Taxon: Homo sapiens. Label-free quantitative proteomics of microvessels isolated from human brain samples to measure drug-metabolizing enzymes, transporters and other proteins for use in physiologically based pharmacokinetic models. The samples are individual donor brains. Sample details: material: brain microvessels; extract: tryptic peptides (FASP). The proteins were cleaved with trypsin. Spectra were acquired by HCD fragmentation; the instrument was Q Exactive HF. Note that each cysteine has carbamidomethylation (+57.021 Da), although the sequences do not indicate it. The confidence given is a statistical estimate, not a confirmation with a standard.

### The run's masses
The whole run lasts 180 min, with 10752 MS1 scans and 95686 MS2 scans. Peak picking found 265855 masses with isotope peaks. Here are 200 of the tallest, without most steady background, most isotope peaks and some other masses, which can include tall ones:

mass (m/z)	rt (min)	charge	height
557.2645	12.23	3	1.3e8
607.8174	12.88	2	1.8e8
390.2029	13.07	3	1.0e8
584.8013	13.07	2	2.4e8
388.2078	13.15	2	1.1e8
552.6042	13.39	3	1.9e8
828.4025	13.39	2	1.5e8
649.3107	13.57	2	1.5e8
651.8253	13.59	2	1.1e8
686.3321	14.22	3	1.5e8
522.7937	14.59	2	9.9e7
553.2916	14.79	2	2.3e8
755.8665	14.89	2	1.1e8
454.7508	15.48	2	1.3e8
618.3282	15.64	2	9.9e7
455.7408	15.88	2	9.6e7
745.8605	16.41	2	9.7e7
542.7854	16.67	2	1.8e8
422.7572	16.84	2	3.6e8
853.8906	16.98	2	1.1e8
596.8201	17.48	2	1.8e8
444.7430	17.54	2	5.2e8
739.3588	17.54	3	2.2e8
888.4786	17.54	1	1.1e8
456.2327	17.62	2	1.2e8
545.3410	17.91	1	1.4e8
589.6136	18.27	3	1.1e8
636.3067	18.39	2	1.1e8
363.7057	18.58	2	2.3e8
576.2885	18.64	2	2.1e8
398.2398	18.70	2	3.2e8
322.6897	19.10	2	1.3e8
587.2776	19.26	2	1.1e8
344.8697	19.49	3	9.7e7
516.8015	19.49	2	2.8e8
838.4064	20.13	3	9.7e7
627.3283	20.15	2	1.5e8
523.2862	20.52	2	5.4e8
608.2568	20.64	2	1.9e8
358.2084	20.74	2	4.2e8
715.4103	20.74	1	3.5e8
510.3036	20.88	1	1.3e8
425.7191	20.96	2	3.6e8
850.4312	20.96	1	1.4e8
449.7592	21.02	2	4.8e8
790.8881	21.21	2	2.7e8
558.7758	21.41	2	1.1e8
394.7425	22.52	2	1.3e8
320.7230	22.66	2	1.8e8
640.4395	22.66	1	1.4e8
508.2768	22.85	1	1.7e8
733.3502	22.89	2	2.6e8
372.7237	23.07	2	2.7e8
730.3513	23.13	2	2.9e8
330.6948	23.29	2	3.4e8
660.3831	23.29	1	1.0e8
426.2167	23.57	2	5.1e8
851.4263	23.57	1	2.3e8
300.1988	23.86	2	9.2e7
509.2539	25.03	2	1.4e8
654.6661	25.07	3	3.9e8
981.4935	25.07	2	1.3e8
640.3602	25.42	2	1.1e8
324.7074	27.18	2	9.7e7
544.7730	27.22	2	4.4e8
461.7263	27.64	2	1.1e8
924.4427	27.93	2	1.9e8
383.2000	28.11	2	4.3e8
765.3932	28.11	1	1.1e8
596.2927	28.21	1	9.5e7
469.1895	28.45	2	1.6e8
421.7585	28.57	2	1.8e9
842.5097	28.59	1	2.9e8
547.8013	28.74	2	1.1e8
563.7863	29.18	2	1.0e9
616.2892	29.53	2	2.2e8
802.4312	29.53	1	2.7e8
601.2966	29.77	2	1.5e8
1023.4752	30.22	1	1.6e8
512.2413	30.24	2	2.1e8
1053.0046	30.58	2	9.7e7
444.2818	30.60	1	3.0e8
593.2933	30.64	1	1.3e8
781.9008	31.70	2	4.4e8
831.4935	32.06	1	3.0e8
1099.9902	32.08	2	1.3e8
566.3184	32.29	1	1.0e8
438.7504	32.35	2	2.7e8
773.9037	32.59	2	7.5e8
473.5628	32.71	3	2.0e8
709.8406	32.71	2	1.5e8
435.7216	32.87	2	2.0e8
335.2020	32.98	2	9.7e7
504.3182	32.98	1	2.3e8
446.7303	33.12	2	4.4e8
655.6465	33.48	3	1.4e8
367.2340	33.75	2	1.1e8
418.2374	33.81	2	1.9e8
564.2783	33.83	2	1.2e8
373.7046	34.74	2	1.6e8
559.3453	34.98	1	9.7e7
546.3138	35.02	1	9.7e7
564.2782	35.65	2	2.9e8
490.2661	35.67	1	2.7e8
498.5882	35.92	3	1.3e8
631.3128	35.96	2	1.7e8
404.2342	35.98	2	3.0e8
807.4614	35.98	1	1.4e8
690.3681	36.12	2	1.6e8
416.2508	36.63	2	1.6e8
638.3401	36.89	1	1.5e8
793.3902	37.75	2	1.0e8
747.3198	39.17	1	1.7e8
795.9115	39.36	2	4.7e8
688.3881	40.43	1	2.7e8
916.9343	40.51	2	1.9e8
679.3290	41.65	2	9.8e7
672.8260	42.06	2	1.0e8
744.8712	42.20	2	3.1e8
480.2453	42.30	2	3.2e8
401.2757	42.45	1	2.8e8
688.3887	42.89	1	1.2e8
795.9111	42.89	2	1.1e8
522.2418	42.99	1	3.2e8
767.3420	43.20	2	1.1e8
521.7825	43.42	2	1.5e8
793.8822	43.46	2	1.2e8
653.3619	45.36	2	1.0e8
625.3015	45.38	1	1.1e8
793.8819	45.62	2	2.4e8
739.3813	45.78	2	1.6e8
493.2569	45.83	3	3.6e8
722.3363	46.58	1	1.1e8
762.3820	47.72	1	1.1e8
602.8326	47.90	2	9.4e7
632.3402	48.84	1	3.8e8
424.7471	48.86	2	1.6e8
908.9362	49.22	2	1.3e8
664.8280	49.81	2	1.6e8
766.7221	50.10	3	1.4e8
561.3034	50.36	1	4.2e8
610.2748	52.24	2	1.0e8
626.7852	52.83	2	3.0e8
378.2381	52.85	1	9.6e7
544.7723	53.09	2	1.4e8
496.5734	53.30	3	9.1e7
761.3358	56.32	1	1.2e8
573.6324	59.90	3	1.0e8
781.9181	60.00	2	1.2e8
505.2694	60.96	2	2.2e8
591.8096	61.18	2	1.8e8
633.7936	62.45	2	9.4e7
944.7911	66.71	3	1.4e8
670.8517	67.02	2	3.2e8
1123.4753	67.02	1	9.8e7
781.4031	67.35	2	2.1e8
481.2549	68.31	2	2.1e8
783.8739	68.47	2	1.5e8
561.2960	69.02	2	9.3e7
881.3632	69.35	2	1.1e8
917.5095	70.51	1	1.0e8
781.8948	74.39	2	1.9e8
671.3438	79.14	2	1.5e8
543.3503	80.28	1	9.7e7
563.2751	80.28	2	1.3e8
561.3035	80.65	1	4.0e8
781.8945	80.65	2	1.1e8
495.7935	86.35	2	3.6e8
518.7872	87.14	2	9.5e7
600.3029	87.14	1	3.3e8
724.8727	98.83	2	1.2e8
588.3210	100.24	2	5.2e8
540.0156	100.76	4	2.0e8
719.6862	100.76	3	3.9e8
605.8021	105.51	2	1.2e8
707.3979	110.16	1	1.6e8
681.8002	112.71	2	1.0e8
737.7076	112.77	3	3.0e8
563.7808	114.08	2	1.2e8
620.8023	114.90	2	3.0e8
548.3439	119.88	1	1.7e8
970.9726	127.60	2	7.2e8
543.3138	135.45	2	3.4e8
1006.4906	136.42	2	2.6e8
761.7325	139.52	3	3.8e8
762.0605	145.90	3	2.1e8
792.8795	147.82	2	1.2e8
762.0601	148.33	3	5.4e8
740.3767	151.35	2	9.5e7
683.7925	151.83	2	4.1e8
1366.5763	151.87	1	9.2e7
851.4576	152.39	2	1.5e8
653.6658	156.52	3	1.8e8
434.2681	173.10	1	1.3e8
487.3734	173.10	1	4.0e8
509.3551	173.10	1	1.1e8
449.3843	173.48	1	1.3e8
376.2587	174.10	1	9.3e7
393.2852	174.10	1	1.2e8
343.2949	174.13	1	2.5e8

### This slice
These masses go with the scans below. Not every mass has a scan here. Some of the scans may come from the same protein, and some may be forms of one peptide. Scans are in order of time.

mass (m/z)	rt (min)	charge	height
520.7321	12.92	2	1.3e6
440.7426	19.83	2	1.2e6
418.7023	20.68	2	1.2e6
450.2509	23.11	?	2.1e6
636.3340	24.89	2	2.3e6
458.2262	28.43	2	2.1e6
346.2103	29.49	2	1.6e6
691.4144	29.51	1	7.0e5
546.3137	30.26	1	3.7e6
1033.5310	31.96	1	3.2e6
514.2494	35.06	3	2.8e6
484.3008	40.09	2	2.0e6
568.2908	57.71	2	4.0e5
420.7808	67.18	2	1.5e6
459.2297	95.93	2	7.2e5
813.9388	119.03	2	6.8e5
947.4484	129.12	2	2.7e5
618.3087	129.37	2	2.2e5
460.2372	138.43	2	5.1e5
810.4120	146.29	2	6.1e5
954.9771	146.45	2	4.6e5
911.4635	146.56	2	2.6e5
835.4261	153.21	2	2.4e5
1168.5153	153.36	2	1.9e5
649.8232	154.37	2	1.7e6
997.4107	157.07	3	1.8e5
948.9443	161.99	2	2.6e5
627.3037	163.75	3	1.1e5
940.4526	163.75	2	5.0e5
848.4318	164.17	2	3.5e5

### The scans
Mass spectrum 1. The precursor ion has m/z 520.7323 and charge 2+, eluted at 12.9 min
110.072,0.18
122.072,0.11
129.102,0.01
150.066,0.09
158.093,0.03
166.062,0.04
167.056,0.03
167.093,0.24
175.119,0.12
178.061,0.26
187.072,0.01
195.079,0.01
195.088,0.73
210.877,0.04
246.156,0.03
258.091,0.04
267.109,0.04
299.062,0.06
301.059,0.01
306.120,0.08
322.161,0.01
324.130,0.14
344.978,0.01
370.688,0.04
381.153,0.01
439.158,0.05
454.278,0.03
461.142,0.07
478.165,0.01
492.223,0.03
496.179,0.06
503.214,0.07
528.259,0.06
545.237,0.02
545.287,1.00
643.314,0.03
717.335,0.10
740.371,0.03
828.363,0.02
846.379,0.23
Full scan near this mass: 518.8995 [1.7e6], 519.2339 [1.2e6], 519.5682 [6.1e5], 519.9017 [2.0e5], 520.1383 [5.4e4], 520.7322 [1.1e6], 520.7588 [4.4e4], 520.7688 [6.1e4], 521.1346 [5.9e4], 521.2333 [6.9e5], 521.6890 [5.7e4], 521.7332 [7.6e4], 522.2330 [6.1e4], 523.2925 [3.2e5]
What each peak is: {"175.119": "y1 +R", "545.287": "y4 +PCL", "717.335": "y6 +GD", "846.379": "y7 +E", "492.223": "y8^2 +H", "195.088": "b2 +GH", "324.130": "b3 +E", "381.153": "b4 +G", "496.179": "b5 +D", "158.093": "y1-NH3", "528.259": "y4-NH3", "828.363": "y7-H2O", "306.120": "b3-H2O", "478.165": "b5-H2O", "167.093": "a2", "187.072": "internal EG", "258.091": "internal PC", "267.109": "internal HE", "439.158": "internal HEGD", "110.072": "immonium H"}
Top hit: GHEGDPCLR, probability 0.99

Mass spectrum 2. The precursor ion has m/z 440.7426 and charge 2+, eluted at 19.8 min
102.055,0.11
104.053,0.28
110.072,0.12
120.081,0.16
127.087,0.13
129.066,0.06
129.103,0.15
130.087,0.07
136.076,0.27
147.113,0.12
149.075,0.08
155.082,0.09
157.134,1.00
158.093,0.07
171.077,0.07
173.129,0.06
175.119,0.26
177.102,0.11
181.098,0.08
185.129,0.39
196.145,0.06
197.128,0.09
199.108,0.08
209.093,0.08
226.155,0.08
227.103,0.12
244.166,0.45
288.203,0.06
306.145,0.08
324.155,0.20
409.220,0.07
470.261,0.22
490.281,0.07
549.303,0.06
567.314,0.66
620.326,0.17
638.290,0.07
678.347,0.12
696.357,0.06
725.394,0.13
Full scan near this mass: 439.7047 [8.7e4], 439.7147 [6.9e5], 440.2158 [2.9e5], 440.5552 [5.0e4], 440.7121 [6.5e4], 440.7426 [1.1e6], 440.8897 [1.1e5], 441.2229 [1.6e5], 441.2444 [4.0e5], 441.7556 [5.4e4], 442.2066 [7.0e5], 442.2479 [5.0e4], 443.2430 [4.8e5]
What each peak is: {"147.113": "y1 +K", "244.166": "y2 +P", "470.261": "y4 +PE", "567.314": "y5 +P", "696.357": "y6 +E", "185.129": "b2 +AL", "129.103": "y1-H2O", "130.087": "y1-NH3", "226.155": "y2-H2O", "549.303": "y5-H2O", "678.347": "y6-H2O", "157.134": "a2", "199.108": "internal EP-CO", "209.093": "internal EP-H2O", "227.103": "internal EP", "306.145": "internal EPP-H2O", "324.155": "internal EPP", "102.055": "immonium E"}
Top hit: ALEPPEPK, probability 0.99

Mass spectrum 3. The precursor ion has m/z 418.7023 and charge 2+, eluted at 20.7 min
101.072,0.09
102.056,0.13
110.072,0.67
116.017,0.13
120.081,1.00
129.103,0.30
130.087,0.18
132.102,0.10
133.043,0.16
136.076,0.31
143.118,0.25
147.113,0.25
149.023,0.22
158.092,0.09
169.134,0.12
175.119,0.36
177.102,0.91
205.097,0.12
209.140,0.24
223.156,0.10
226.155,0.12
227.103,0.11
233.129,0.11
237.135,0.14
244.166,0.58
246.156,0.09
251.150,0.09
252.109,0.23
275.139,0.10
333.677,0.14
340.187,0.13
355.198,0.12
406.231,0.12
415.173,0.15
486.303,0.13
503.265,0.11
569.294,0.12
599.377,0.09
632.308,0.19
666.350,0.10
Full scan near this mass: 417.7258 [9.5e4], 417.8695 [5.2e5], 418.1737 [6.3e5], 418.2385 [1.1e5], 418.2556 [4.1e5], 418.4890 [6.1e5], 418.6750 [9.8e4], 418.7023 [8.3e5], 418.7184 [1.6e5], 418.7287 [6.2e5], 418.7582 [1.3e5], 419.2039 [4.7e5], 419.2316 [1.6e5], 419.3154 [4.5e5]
What each peak is: {"147.113": "y1 +K", "244.166": "y2 +P", "503.265": "y4 +MQ", "632.308": "y5 +E", "205.097": "b2 +GF", "129.103": "y1-H2O", "130.087": "y1-NH3", "226.155": "y2-H2O", "355.198": "y3-NH3", "177.102": "a2", "101.072": "immonium Q", "102.056": "immonium E", "120.081": "immonium F"}
Top hit: GFEMQPK, probability 0.95

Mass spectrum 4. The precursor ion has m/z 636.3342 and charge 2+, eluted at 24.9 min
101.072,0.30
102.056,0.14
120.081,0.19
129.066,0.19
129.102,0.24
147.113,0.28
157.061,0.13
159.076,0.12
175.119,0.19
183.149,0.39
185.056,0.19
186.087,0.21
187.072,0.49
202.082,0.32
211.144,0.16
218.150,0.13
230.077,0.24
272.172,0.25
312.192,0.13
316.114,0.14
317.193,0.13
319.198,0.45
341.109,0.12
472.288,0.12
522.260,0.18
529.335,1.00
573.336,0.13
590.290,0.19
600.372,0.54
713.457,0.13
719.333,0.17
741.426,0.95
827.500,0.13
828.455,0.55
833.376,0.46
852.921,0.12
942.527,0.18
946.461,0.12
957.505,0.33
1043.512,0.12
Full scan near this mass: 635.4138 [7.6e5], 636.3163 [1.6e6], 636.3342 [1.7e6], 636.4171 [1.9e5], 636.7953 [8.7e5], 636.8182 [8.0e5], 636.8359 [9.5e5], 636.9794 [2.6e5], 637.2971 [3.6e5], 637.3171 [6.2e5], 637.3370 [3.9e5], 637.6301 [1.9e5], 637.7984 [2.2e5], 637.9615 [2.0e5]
What each peak is: {"147.113": "y1 +K", "218.150": "y2 +A", "319.198": "y3 +T", "529.335": "y5 +PI", "600.372": "y6 +A", "713.457": "y7 +L", "827.500": "y8 +N", "942.527": "y9 +D", "202.082": "b2 +SN", "129.102": "y1-H2O", "185.056": "b2-NH3", "312.192": "internal PIT", "101.072": "immonium Q"}
Top hit: SNQDNLAPITAK, probability 0.99

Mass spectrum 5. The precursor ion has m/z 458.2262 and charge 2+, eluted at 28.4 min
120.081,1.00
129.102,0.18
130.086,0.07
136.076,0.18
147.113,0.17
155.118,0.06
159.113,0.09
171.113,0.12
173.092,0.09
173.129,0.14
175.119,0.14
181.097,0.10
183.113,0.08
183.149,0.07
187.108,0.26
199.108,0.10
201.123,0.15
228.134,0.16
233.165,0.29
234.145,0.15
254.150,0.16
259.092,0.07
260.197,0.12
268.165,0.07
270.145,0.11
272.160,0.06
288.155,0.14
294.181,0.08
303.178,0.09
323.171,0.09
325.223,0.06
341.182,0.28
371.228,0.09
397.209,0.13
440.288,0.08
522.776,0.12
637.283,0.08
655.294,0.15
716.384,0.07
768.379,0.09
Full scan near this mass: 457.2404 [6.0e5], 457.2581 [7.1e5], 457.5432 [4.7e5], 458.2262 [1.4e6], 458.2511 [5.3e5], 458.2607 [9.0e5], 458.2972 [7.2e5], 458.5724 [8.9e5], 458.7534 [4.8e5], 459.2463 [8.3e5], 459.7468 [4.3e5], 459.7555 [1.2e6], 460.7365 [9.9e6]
What each peak is: {"147.113": "y1 +K", "234.145": "y2 +S", "397.209": "y3 +Y", "655.294": "y5 +EE", "768.379": "y6 +L", "129.102": "y1-H2O", "130.086": "y1-NH3", "637.283": "y5-H2O", "233.165": "a2", "259.092": "internal EE", "120.081": "immonium F", "136.076": "immonium Y"}
Top hit: FLEEYSK, probability 0.99

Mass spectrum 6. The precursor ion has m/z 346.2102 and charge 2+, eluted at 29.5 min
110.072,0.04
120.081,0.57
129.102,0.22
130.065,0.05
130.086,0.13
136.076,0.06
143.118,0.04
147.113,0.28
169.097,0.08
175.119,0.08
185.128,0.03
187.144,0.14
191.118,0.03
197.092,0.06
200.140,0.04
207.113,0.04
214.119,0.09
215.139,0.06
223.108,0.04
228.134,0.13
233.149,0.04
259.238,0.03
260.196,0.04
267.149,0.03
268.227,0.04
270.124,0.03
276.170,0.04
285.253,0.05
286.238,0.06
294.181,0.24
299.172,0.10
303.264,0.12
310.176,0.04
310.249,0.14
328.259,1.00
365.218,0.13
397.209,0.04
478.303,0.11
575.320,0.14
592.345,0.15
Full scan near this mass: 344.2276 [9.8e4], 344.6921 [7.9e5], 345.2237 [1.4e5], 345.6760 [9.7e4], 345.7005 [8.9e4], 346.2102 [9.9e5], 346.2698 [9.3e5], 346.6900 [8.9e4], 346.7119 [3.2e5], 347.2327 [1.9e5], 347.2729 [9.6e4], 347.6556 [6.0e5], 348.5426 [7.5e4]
What each peak is: {"147.113": "y1 +K", "294.181": "y2 +F", "365.218": "y3 +A", "592.345": "y6 +AGV", "228.134": "b3 +VAG", "129.102": "y1-H2O", "130.086": "y1-NH3", "276.170": "y2-H2O", "575.320": "y6-NH3", "143.118": "a2", "200.140": "a3", "299.172": "internal AGVA", "120.081": "immonium F"}
Top hit: VAGVAFK, probability 0.99

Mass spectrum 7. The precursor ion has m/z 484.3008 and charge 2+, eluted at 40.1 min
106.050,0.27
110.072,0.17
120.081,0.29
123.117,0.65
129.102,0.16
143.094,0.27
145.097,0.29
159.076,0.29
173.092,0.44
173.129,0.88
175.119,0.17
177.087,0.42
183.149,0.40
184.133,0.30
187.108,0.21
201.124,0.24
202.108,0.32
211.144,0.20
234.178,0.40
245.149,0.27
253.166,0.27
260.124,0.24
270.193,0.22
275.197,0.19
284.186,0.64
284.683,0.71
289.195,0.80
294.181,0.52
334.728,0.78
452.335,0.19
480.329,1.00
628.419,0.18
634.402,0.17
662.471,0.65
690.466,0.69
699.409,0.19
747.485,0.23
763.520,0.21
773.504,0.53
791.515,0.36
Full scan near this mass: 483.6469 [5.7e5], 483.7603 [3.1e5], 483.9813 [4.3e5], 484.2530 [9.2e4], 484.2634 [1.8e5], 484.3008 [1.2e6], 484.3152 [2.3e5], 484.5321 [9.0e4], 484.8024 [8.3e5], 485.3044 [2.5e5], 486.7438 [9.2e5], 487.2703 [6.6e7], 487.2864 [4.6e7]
What each peak is: {"106.050": "y1 +S", "177.087": "y2 +A", "270.193": "b2 +LR", "480.329": "b4 +PI", "289.195": "b5^2 +P", "690.466": "b6 +I", "791.515": "b7 +T", "159.076": "y2-H2O", "260.124": "y3-H2O", "253.166": "b2-NH3", "773.504": "b7-H2O", "452.335": "a4", "662.471": "a6", "763.520": "a7"}
Top hit: LRPIPITAS, probability 0.99

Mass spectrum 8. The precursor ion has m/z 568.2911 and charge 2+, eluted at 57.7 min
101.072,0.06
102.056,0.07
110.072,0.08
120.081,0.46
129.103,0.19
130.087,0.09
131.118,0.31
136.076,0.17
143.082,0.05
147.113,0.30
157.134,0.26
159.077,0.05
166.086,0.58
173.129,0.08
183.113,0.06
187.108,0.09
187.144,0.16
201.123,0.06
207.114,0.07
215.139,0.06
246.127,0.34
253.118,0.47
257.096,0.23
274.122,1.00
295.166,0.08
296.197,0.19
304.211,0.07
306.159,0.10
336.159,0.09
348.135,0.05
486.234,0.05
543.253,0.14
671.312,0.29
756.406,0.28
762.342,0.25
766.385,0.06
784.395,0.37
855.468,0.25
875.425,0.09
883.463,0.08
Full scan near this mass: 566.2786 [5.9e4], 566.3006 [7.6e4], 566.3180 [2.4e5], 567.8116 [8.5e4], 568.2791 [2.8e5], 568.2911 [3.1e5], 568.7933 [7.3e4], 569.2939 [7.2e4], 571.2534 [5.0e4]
What each peak is: {"166.086": "y1 +F", "253.118": "y2 +S", "543.253": "b4", "671.312": "b5 +Q", "336.159": "b5^2", "784.395": "b6 +L", "883.463": "b7 +V", "766.385": "b6-H2O", "101.072": "a1", "855.468": "a7", "102.056": "immonium E", "120.081": "immonium F"}
Top hit: QREEQLVSF, probability 0.99

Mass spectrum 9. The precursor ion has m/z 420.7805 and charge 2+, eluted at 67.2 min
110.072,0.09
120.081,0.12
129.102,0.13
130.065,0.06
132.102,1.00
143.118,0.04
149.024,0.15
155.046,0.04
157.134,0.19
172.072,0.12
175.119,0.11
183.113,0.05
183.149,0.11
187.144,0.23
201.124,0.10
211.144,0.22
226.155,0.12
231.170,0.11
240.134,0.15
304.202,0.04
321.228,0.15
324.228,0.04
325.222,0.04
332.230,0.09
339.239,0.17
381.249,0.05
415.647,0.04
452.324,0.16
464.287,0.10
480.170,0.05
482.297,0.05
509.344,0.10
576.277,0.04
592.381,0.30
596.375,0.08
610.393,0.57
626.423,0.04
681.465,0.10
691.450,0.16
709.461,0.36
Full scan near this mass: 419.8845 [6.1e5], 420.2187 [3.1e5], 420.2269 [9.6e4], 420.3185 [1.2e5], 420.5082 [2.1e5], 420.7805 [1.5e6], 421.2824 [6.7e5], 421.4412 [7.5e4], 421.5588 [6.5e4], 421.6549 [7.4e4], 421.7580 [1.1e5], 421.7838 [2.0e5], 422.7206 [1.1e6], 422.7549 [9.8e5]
What each peak is: {"132.102": "y1 +L", "231.170": "y2 +V", "226.155": "b2 +KP", "339.239": "b3 +L", "452.324": "b4 +I", "509.344": "b5 +G", "610.393": "b6 +T", "709.461": "b7 +V", "321.228": "b3-H2O", "592.381": "b6-H2O", "691.450": "b7-H2O", "681.465": "a7", "183.113": "internal TV-H2O", "183.149": "internal PL-CO", "201.124": "internal TV", "211.144": "internal PL", "324.228": "internal PLI", "381.249": "internal PLIG", "482.297": "internal PLIGT"}
Top hit: KPLIGTVL, probability 0.99

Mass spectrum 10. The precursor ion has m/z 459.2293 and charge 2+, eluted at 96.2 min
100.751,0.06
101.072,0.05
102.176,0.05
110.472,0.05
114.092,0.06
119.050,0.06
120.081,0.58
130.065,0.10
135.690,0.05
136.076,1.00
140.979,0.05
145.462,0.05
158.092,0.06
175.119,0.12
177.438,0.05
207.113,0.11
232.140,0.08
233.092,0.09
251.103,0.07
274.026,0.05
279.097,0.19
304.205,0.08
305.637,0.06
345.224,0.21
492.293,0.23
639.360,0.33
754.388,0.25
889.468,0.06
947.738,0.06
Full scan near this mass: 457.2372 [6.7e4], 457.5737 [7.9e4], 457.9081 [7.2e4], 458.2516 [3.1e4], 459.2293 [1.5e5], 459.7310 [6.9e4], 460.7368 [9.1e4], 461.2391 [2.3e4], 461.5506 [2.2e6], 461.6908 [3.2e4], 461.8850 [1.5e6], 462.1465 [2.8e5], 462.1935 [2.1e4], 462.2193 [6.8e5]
What each peak is: {"175.119": "y1 +R", "232.140": "y2 +G", "345.224": "y3 +I", "492.293": "y4 +F", "639.360": "y5 +F", "754.388": "y6 +D", "279.097": "b2 +YD", "158.092": "y1-NH3", "251.103": "a2", "120.081": "immonium F", "136.076": "immonium Y"}
Top hit: YDFFIGR, probability 0.50; or YDFFLGR, probability 0.50

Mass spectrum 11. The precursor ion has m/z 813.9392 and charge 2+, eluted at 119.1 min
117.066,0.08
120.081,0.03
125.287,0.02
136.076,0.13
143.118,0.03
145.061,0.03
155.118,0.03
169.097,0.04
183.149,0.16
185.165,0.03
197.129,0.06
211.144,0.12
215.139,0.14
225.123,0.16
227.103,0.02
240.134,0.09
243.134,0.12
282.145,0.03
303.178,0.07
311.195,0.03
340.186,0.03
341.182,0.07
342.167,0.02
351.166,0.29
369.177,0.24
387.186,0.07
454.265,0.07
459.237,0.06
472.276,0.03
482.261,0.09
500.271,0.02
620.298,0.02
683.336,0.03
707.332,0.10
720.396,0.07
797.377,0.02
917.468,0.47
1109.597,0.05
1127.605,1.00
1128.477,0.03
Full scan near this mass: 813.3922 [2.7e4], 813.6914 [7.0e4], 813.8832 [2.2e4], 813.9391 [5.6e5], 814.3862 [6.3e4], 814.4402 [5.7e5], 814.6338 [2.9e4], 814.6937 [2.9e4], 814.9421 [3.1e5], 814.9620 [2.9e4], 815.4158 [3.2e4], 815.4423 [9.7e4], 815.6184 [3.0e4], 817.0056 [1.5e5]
What each peak is: {"303.178": "y2 +QR", "620.298": "y5 +TSE", "707.332": "y6 +S", "917.468": "y8 +PL", "459.237": "y8^2", "1127.605": "y10 +PL", "243.134": "b2 +EL", "387.186": "b4 +GS", "500.271": "b5 +L", "1109.597": "y10-H2O", "225.123": "b2-H2O", "282.145": "b3-H2O", "369.177": "b4-H2O", "482.261": "b5-H2O", "215.139": "a2", "472.276": "a5", "117.066": "internal GS-CO", "145.061": "internal GS", "183.149": "internal LP-CO", "211.144": "internal LP"}
Top hit: ELGSLPLPLSTSEQR, probability 0.99

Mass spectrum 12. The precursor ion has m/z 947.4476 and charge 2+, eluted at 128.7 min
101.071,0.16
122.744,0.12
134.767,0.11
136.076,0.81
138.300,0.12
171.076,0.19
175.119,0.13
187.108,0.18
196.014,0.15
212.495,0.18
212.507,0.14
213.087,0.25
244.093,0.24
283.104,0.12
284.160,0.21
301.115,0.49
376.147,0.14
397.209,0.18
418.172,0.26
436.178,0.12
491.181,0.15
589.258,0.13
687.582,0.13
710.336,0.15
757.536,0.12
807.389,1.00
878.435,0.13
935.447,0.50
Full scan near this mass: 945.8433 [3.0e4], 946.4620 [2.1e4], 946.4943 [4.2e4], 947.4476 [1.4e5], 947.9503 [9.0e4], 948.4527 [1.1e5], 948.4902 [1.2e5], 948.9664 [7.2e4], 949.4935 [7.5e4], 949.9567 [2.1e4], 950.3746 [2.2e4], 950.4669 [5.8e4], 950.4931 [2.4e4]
What each peak is: {"710.336": "y6", "807.389": "y7 +P", "935.447": "y9 +GA", "244.093": "b2 +QD", "301.115": "b3 +G", "187.108": "y2-NH3", "283.104": "b3-H2O", "101.071": "a1", "213.087": "internal PD", "397.209": "internal PDIA", "491.181": "internal PYDD", "136.076": "immonium Y"}
Top hit: QDGYPDIAVGAPYDDLGK, probability 0.90

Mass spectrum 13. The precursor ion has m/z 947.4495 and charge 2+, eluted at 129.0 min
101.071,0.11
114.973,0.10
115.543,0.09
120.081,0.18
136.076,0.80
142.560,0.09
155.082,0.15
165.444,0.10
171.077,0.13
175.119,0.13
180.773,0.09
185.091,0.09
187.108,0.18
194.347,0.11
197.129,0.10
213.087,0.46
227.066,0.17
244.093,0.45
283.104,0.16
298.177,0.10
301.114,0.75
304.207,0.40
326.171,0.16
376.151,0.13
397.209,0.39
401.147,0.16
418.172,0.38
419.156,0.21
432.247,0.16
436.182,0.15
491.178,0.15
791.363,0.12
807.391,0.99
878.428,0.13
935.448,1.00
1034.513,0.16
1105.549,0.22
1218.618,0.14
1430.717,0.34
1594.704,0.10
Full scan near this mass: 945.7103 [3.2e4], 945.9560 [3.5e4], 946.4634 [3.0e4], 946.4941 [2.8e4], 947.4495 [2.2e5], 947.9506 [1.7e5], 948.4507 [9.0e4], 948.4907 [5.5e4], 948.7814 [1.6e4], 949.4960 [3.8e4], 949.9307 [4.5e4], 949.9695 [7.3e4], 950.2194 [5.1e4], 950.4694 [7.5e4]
The same precursor as scan 12 and at about the same time. Shared peaks include that scan's b2, b3, y7 and y9.
What each peak is: {"432.247": "y4", "807.391": "y7 +PYD", "878.428": "y8 +A", "935.448": "y9 +G", "1034.513": "y10 +V", "1105.549": "y11 +A", "1430.717": "y14 +PDI", "244.093": "b2 +QD", "301.114": "b3 +G", "187.108": "y2-NH3", "227.066": "b2-NH3", "283.104": "b3-H2O", "101.071": "a1", "185.091": "internal PD-CO", "213.087": "internal PD", "326.171": "internal PDI", "376.151": "internal YPD", "397.209": "internal PDIA", "491.178": "internal PYDD", "136.076": "immonium Y"}
Top hit: QDGYPDIAVGAPYDDLGK, probability 0.98

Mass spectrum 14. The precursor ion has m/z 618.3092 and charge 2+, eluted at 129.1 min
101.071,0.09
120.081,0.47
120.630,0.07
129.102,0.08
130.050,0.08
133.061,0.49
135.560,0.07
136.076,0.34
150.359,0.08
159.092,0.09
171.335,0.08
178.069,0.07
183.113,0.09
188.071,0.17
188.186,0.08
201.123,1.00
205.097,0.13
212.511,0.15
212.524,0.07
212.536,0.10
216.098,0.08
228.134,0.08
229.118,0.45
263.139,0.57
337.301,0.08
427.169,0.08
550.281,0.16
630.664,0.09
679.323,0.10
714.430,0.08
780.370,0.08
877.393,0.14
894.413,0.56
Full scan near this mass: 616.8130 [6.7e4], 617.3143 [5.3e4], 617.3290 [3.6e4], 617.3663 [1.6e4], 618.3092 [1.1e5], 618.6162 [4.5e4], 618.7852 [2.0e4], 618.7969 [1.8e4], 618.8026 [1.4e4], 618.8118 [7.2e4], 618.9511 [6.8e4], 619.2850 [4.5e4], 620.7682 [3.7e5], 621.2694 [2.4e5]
What each peak is: {"263.139": "y2 +PF", "550.281": "y4 +MR", "679.323": "y5 +E", "780.370": "y6 +T", "894.413": "y7 +N", "229.118": "b2 +DL", "877.393": "y7-NH3", "201.123": "a2", "216.098": "internal NT", "228.134": "internal IN", "120.081": "immonium F"}
Top hit: DLINTEMRPF, probability 0.99

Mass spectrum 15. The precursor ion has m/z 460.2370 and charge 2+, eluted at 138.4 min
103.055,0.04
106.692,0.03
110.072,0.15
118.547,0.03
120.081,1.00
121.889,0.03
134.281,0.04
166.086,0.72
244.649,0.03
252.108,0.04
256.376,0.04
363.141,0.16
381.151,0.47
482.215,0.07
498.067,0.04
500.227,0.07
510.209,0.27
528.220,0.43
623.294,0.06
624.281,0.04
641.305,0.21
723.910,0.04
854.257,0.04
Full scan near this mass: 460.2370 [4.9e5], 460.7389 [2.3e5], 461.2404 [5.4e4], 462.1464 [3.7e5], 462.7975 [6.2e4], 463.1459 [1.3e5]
What each peak is: {"166.086": "y1 +F", "381.151": "b3 +ENH", "528.220": "b4 +F", "641.305": "b5 +L", "363.141": "b3-H2O", "510.209": "b4-H2O", "623.294": "b5-H2O", "624.281": "b5-NH3", "500.227": "a4", "252.108": "internal NH", "110.072": "immonium H", "120.081": "immonium F"}
Top hit: ENHFLIF, probability 0.98

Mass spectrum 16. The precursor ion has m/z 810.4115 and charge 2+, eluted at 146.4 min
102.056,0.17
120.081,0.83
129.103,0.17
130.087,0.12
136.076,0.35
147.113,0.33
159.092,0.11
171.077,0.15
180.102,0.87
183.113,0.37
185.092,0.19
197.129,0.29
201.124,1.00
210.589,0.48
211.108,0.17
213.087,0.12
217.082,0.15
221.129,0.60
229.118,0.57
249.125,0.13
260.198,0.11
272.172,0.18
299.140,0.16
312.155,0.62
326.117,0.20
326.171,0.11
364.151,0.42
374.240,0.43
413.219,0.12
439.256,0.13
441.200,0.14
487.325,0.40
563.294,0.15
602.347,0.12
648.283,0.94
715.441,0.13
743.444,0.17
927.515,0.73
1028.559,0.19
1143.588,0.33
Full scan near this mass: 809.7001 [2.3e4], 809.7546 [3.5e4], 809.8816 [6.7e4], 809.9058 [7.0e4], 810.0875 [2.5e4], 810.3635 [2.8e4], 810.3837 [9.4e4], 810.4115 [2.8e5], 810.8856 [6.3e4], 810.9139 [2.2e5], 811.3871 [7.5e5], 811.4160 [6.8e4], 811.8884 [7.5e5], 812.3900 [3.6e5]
What each peak is: {"147.113": "y1 +K", "260.198": "y2 +L", "374.240": "y3 +N", "487.325": "y4 +I", "602.347": "y5 +D", "715.441": "y6 +L", "927.515": "y8 +PD", "1028.559": "y9 +T", "1143.588": "y10 +D", "229.118": "b2 +EV", "129.103": "y1-H2O", "130.087": "y1-NH3", "563.294": "y10-H2O^2", "211.108": "b2-H2O", "312.155": "b3-H2O", "102.056": "a1", "201.124": "a2", "185.092": "internal PD-CO", "213.087": "internal PD", "217.082": "internal DT", "221.129": "internal TF-CO", "249.125": "internal TF", "326.171": "internal PDL", "364.151": "internal TFD", "441.200": "internal PDLD", "120.081": "immonium F"}
Top hit: EVTFDTPDLDINLK, probability 0.99

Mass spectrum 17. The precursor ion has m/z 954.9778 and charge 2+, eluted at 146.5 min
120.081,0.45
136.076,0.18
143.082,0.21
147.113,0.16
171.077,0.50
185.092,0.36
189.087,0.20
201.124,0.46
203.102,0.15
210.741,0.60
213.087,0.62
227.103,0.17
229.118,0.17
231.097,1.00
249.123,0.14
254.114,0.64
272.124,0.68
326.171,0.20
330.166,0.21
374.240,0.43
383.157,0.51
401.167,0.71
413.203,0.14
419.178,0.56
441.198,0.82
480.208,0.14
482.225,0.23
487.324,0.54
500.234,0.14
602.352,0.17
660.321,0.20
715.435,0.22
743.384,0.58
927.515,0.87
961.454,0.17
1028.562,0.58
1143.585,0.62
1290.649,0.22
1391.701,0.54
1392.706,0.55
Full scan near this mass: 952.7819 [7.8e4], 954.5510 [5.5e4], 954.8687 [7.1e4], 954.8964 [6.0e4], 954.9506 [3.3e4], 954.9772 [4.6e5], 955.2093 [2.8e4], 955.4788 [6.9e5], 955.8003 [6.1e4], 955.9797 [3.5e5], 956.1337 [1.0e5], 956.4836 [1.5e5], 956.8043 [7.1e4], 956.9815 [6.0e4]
Compared with scan 16, this peptide measures about 289.13 Da heavier. Shared peaks include that scan's y1, y3, y4, y5, y6, y8, y9 and y10.
What each peak is: {"147.113": "y1 +K", "374.240": "y3 +NL", "487.324": "y4 +I", "602.352": "y5 +D", "715.435": "y6 +L", "927.515": "y8 +PD", "1028.562": "y9 +T", "1143.585": "y10 +D", "1290.649": "y11 +F", "1391.701": "y12 +T", "189.087": "b2 +ST", "419.178": "b4 +TE", "171.077": "b2-H2O", "272.124": "b3-H2O", "401.167": "b4-H2O", "500.234": "b5-H2O", "185.092": "internal PD-CO", "201.124": "internal VT", "203.102": "internal TT", "213.087": "internal PD", "229.118": "internal EV", "231.097": "internal TE", "249.123": "internal TF", "326.171": "internal PDL", "330.166": "internal TEV", "441.198": "internal PDLD", "120.081": "immonium F", "1392.706": "y12 iso1"}
Top hit: STTEVTFDTPDLDINLK, probability 0.99

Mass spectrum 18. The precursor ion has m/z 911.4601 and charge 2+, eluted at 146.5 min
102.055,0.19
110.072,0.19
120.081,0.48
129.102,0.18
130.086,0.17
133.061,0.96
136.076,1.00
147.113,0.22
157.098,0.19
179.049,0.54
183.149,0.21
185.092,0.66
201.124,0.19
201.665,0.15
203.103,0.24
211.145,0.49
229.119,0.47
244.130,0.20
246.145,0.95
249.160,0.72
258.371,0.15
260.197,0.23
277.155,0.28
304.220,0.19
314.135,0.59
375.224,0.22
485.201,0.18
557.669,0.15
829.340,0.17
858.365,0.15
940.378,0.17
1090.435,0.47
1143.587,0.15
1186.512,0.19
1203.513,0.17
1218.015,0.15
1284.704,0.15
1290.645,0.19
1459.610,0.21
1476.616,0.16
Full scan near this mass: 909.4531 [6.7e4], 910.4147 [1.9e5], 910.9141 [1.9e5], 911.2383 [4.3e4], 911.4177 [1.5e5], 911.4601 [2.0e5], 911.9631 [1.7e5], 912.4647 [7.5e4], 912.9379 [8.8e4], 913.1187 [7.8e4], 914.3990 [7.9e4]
Relative to scan 17, the neutral mass is about 87.04 Da lighter. Recurring here: scan 17's y1, y10 and y11.
What each peak is: {"147.113": "y1 +K", "260.197": "y2 +L", "1143.587": "y10", "1290.645": "y11 +F", "203.103": "b2 +TT", "129.102": "y1-H2O", "130.086": "y1-NH3", "185.092": "b2-H2O", "314.135": "b3-H2O", "102.055": "immonium E", "120.081": "immonium F"}
Top hit: TTEVTFDTPDLDINLK, probability 0.90

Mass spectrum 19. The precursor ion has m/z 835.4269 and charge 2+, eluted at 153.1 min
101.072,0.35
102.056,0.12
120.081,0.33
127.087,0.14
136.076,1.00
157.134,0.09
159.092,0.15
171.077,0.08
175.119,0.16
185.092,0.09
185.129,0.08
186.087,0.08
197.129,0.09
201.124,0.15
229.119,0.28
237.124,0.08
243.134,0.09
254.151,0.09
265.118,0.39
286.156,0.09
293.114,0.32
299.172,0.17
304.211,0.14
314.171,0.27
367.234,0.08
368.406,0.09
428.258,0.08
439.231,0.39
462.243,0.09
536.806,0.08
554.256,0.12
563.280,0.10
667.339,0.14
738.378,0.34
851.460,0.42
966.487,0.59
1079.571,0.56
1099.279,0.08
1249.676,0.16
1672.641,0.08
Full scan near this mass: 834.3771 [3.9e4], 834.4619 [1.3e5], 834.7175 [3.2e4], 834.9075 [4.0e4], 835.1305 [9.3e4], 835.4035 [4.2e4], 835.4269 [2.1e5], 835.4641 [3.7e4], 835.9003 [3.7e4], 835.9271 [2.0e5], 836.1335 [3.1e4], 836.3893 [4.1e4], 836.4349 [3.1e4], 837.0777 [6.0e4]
What each peak is: {"175.119": "y1 +R", "439.231": "y3 +TY", "554.256": "y4 +D", "667.339": "y5 +I", "738.378": "y6 +A", "851.460": "y7 +L", "966.487": "y8 +D", "1079.571": "y9 +I", "1249.676": "y11 +GL", "293.114": "b2 +YE", "265.118": "a2", "157.134": "internal LA-CO", "185.129": "internal LA", "186.087": "internal QG", "201.124": "internal ID-CO", "229.119": "internal ID", "299.172": "internal QGL", "101.072": "immonium Q", "102.056": "immonium E", "136.076": "immonium Y"}
Top hit: YEQGLIDLAIDTYR, probability 0.99

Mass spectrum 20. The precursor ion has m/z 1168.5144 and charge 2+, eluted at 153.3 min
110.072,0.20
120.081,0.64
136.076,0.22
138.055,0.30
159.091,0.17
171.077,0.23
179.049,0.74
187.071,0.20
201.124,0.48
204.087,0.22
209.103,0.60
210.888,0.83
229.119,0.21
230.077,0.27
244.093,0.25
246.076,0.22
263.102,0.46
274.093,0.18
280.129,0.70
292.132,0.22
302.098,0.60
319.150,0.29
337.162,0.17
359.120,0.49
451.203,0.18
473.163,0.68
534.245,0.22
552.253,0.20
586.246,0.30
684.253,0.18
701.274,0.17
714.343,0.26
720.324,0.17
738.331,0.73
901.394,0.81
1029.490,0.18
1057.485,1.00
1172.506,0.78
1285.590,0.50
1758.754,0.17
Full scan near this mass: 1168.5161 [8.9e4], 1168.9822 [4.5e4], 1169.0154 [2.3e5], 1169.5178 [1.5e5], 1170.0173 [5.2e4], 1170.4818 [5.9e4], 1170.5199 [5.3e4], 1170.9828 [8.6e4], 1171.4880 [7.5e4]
What each peak is: {"280.129": "y2 +NF", "209.103": "b2 +HA", "337.162": "b3 +Q", "451.203": "b5 +GG", "552.253": "b6 +T", "738.331": "b7 +W", "901.394": "b8 +Y", "1057.485": "b10 +GV", "1172.506": "b11 +D", "1285.590": "b12 +I", "263.102": "y2-NH3", "319.150": "b3-H2O", "534.245": "b6-H2O", "720.324": "b7-H2O", "1029.490": "a10", "187.071": "internal AD", "201.124": "internal DI-CO", "229.119": "internal DI", "230.077": "internal DN", "244.093": "internal NE", "359.120": "internal NED", "473.163": "internal NNED", "110.072": "immonium H", "120.081": "immonium F", "136.076": "immonium Y", "159.091": "immonium W"}
Top hit: HAQGGTWYGVDINNEDIADNF, probability 0.99

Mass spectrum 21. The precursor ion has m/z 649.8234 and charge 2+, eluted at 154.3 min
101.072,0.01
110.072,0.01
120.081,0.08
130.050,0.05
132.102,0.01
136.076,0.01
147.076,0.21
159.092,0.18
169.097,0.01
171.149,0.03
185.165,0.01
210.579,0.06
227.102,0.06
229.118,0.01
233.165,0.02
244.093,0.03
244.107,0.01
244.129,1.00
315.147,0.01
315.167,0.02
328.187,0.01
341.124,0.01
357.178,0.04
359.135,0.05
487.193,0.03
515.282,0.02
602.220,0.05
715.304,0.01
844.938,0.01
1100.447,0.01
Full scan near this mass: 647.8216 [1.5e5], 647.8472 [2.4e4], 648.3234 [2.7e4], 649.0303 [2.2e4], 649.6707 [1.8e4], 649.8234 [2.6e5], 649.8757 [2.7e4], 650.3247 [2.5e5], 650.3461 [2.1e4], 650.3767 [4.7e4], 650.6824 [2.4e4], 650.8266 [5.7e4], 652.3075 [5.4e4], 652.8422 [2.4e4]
What each peak is: {"147.076": "y1 +Q", "244.129": "y2 +P", "315.167": "y3 +A", "359.135": "b3 +DGW", "487.193": "b4 +Q", "602.220": "b5 +D", "715.304": "b6 +I", "130.050": "y1-NH3", "227.102": "y2-NH3", "341.124": "b3-H2O", "169.097": "internal AP", "229.118": "internal DI", "244.093": "internal QD", "244.107": "internal GW", "315.147": "internal WQ", "328.187": "internal DIV", "357.178": "internal QDI", "101.072": "immonium Q", "159.092": "immonium W"}
Top hit: DGWQDIVIGAPQ, probability 0.99

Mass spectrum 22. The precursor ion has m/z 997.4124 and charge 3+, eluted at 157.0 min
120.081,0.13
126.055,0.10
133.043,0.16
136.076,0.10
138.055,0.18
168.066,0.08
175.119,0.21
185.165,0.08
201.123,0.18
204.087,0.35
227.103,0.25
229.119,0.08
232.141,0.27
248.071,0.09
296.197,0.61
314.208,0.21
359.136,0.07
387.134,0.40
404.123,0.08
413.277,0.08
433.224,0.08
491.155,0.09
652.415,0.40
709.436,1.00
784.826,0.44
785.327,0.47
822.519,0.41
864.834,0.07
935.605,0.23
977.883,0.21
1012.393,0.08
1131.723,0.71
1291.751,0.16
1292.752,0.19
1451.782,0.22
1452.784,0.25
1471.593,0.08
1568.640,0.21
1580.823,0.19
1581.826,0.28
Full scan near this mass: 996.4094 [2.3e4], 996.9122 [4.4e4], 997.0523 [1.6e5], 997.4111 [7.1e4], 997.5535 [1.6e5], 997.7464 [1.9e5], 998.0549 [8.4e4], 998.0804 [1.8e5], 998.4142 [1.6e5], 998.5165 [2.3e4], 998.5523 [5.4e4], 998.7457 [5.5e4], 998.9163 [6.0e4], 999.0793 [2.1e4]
What each peak is: {"175.119": "y1 +R", "1471.593": "y11", "1568.640": "y12 +P", "784.826": "y12^2", "864.834": "y13^2 +C", "977.883": "y15^2 +PE", "248.071": "b2 +SC", "491.155": "b5 +GAD", "120.081": "immonium F", "133.043": "immonium C(cam)", "785.327": "y12^2 iso1"}
Top hit: SCGADWVFIPECPPDDDWEEHLCR, probability 0.90

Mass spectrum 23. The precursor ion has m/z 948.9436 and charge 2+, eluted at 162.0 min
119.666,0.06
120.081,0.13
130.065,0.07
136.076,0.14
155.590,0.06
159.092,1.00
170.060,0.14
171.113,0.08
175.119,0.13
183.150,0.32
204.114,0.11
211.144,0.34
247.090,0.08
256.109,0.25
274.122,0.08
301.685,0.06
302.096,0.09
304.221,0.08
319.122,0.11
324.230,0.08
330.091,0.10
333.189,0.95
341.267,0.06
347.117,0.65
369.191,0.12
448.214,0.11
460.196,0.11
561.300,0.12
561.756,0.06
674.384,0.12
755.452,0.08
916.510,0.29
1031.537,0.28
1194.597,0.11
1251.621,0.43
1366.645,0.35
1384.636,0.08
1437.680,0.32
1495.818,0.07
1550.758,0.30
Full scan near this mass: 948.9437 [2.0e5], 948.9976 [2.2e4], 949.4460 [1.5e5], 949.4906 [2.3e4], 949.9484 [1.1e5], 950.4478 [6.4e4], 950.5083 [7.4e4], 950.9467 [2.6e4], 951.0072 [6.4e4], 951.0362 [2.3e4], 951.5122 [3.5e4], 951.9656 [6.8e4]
What each peak is: {"175.119": "y1 +R", "333.189": "y3 +GT", "448.214": "y4 +D", "561.300": "y5 +L", "674.384": "y6 +I", "916.510": "y8 +LE", "1031.537": "y9 +D", "1194.597": "y10 +Y", "1251.621": "y11 +G", "1366.645": "y12 +D", "1437.680": "y13 +A", "1550.758": "y14 +L", "347.117": "b2 +WC", "460.196": "b3 +L", "319.122": "a2", "274.122": "internal CL", "136.076": "immonium Y", "159.092": "immonium W"}
Top hit: WCLADGYDLEILDGTR, probability 0.99

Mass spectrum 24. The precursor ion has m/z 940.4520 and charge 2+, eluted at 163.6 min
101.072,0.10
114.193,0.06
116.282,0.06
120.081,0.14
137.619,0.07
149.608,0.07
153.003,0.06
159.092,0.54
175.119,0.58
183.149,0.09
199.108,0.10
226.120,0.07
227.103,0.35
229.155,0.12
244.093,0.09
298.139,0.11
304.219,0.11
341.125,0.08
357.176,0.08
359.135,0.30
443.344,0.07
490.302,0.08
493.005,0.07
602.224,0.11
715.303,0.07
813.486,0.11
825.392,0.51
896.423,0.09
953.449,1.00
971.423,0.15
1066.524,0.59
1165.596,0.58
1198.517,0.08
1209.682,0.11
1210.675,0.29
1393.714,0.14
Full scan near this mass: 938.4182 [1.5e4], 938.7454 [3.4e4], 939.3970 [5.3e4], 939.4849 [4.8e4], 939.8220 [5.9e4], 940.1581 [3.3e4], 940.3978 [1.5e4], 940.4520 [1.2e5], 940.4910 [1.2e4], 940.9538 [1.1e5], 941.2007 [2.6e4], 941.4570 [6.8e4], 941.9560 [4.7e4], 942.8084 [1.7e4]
Compared with scan 21, this peptide measures about 581.26 Da heavier. The peaks in common include that scan's b3, b5 and b6. Shifted by that mass: scan 21's y2 to 825.392 (y6 here), y3 to 896.423 (y7 here).
What each peak is: {"175.119": "y1 +R", "825.392": "y6", "896.423": "y7 +A", "953.449": "y8 +G", "1066.524": "y9 +I", "1165.596": "y10 +V", "1393.714": "y12 +DI", "359.135": "b3 +DGW", "602.224": "b5 +QD", "715.303": "b6 +I", "341.125": "b3-H2O", "226.120": "internal PQ", "244.093": "internal QD", "357.176": "internal QDI", "101.072": "immonium Q", "120.081": "immonium F", "159.092": "immonium W"}
Top hit: DGWQDIVIGAPQYFDR, probability 0.99

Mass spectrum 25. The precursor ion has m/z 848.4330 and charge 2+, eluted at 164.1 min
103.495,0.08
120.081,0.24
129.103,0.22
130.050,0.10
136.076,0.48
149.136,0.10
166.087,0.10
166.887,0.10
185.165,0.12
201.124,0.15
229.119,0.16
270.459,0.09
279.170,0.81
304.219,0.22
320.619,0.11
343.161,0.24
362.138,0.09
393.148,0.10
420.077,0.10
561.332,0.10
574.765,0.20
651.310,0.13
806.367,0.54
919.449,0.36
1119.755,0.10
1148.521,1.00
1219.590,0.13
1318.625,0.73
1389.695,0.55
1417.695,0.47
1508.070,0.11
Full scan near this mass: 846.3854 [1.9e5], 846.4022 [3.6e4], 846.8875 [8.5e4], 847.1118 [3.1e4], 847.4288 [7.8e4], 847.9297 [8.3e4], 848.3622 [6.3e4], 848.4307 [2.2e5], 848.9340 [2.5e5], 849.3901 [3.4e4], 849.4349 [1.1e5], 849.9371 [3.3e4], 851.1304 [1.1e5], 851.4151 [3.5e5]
What each peak is: {"166.087": "y1 +F", "279.170": "y2 +I", "806.367": "b6", "919.449": "b7 +L", "1148.521": "b9 +ND", "574.765": "b9^2", "1318.625": "b11 +IG", "1417.695": "b12 +V", "651.310": "b11-NH3^2", "1389.695": "a12", "201.124": "internal DI-CO", "229.119": "internal DI", "343.161": "internal LND", "120.081": "immonium F", "136.076": "immonium Y"}
Top hit: EREEYVLNDIGVIF, probability 0.90

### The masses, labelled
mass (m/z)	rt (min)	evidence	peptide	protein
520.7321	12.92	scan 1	GHEGDPCLR	DKK2
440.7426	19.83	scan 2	ALEPPEPK	CDC42
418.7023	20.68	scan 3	GFEMQPK	CCT7
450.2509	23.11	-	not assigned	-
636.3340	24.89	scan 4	SNQDNLAPITAK	ITGA6
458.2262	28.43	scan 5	FLEEYSK	ITGA6
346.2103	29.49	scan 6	VAGVAFK	CCT7
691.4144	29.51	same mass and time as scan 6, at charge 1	VAGVAFK	CCT7
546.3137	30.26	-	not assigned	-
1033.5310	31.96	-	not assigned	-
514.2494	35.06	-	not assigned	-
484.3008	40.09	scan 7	LRPIPITAS	ITGA6
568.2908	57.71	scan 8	QREEQLVSF	STX12
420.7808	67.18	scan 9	KPLIGTVL	CDH5
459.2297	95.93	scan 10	YDFFIGR (I or L uncertain)	LBR (or a close relative)
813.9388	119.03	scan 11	ELGSLPLPLSTSEQR	STX12
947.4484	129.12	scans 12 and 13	QDGYPDIAVGAPYDDLGK	ITGA6
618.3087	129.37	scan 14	DLINTEMRPF	SLFN5
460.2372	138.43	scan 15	ENHFLIF	SLFN5
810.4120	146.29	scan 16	EVTFDTPDLDINLK	ITGA6
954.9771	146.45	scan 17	STTEVTFDTPDLDINLK	ITGA6
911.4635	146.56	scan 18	TTEVTFDTPDLDINLK	ITGA6
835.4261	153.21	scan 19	YEQGLIDLAIDTYR	OGT
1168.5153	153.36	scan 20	HAQGGTWYGVDINNEDIADNF	CCT7
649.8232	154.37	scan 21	DGWQDIVIGAPQ	ITGA6
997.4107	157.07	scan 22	SCGADWVFIPECPPDDDWEEHLCR	PFKM
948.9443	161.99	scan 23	WCLADGYDLEILDGTR	ADAR
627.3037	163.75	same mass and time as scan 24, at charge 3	DGWQDIVIGAPQYFDR	ITGA6
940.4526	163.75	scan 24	DGWQDIVIGAPQYFDR	ITGA6
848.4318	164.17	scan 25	EREEYVLNDIGVIF	F13A1

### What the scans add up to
- Scans 3, 6 and 20: 3 peptides of T-complex protein 1 subunit eta (CCT7, Q99832). These scans cover residues 211-217, 224-230 and 468-488 of its 543 residues.
- Scans 4, 5, 7, 12, 13, 16, 17, 18, 21 and 24: 9 peptides of Integrin alpha-6 (ITGA6, P23229). These scans cover residues 367-382, 428-445, 616-624, 795-811, 816-827 and 1000-1006 of its 1130 residues.
- Scans 8 and 11: 2 peptides of Syntaxin-12 (STX12, Q86Y82). These scans cover residues 83-97 and 147-155 of its 276 residues.
- Scans 14 and 15: 2 peptides of Schlafen family member 5 (SLFN5, Q08AF3). These scans cover residues 92-98 and 405-414 of its 891 residues.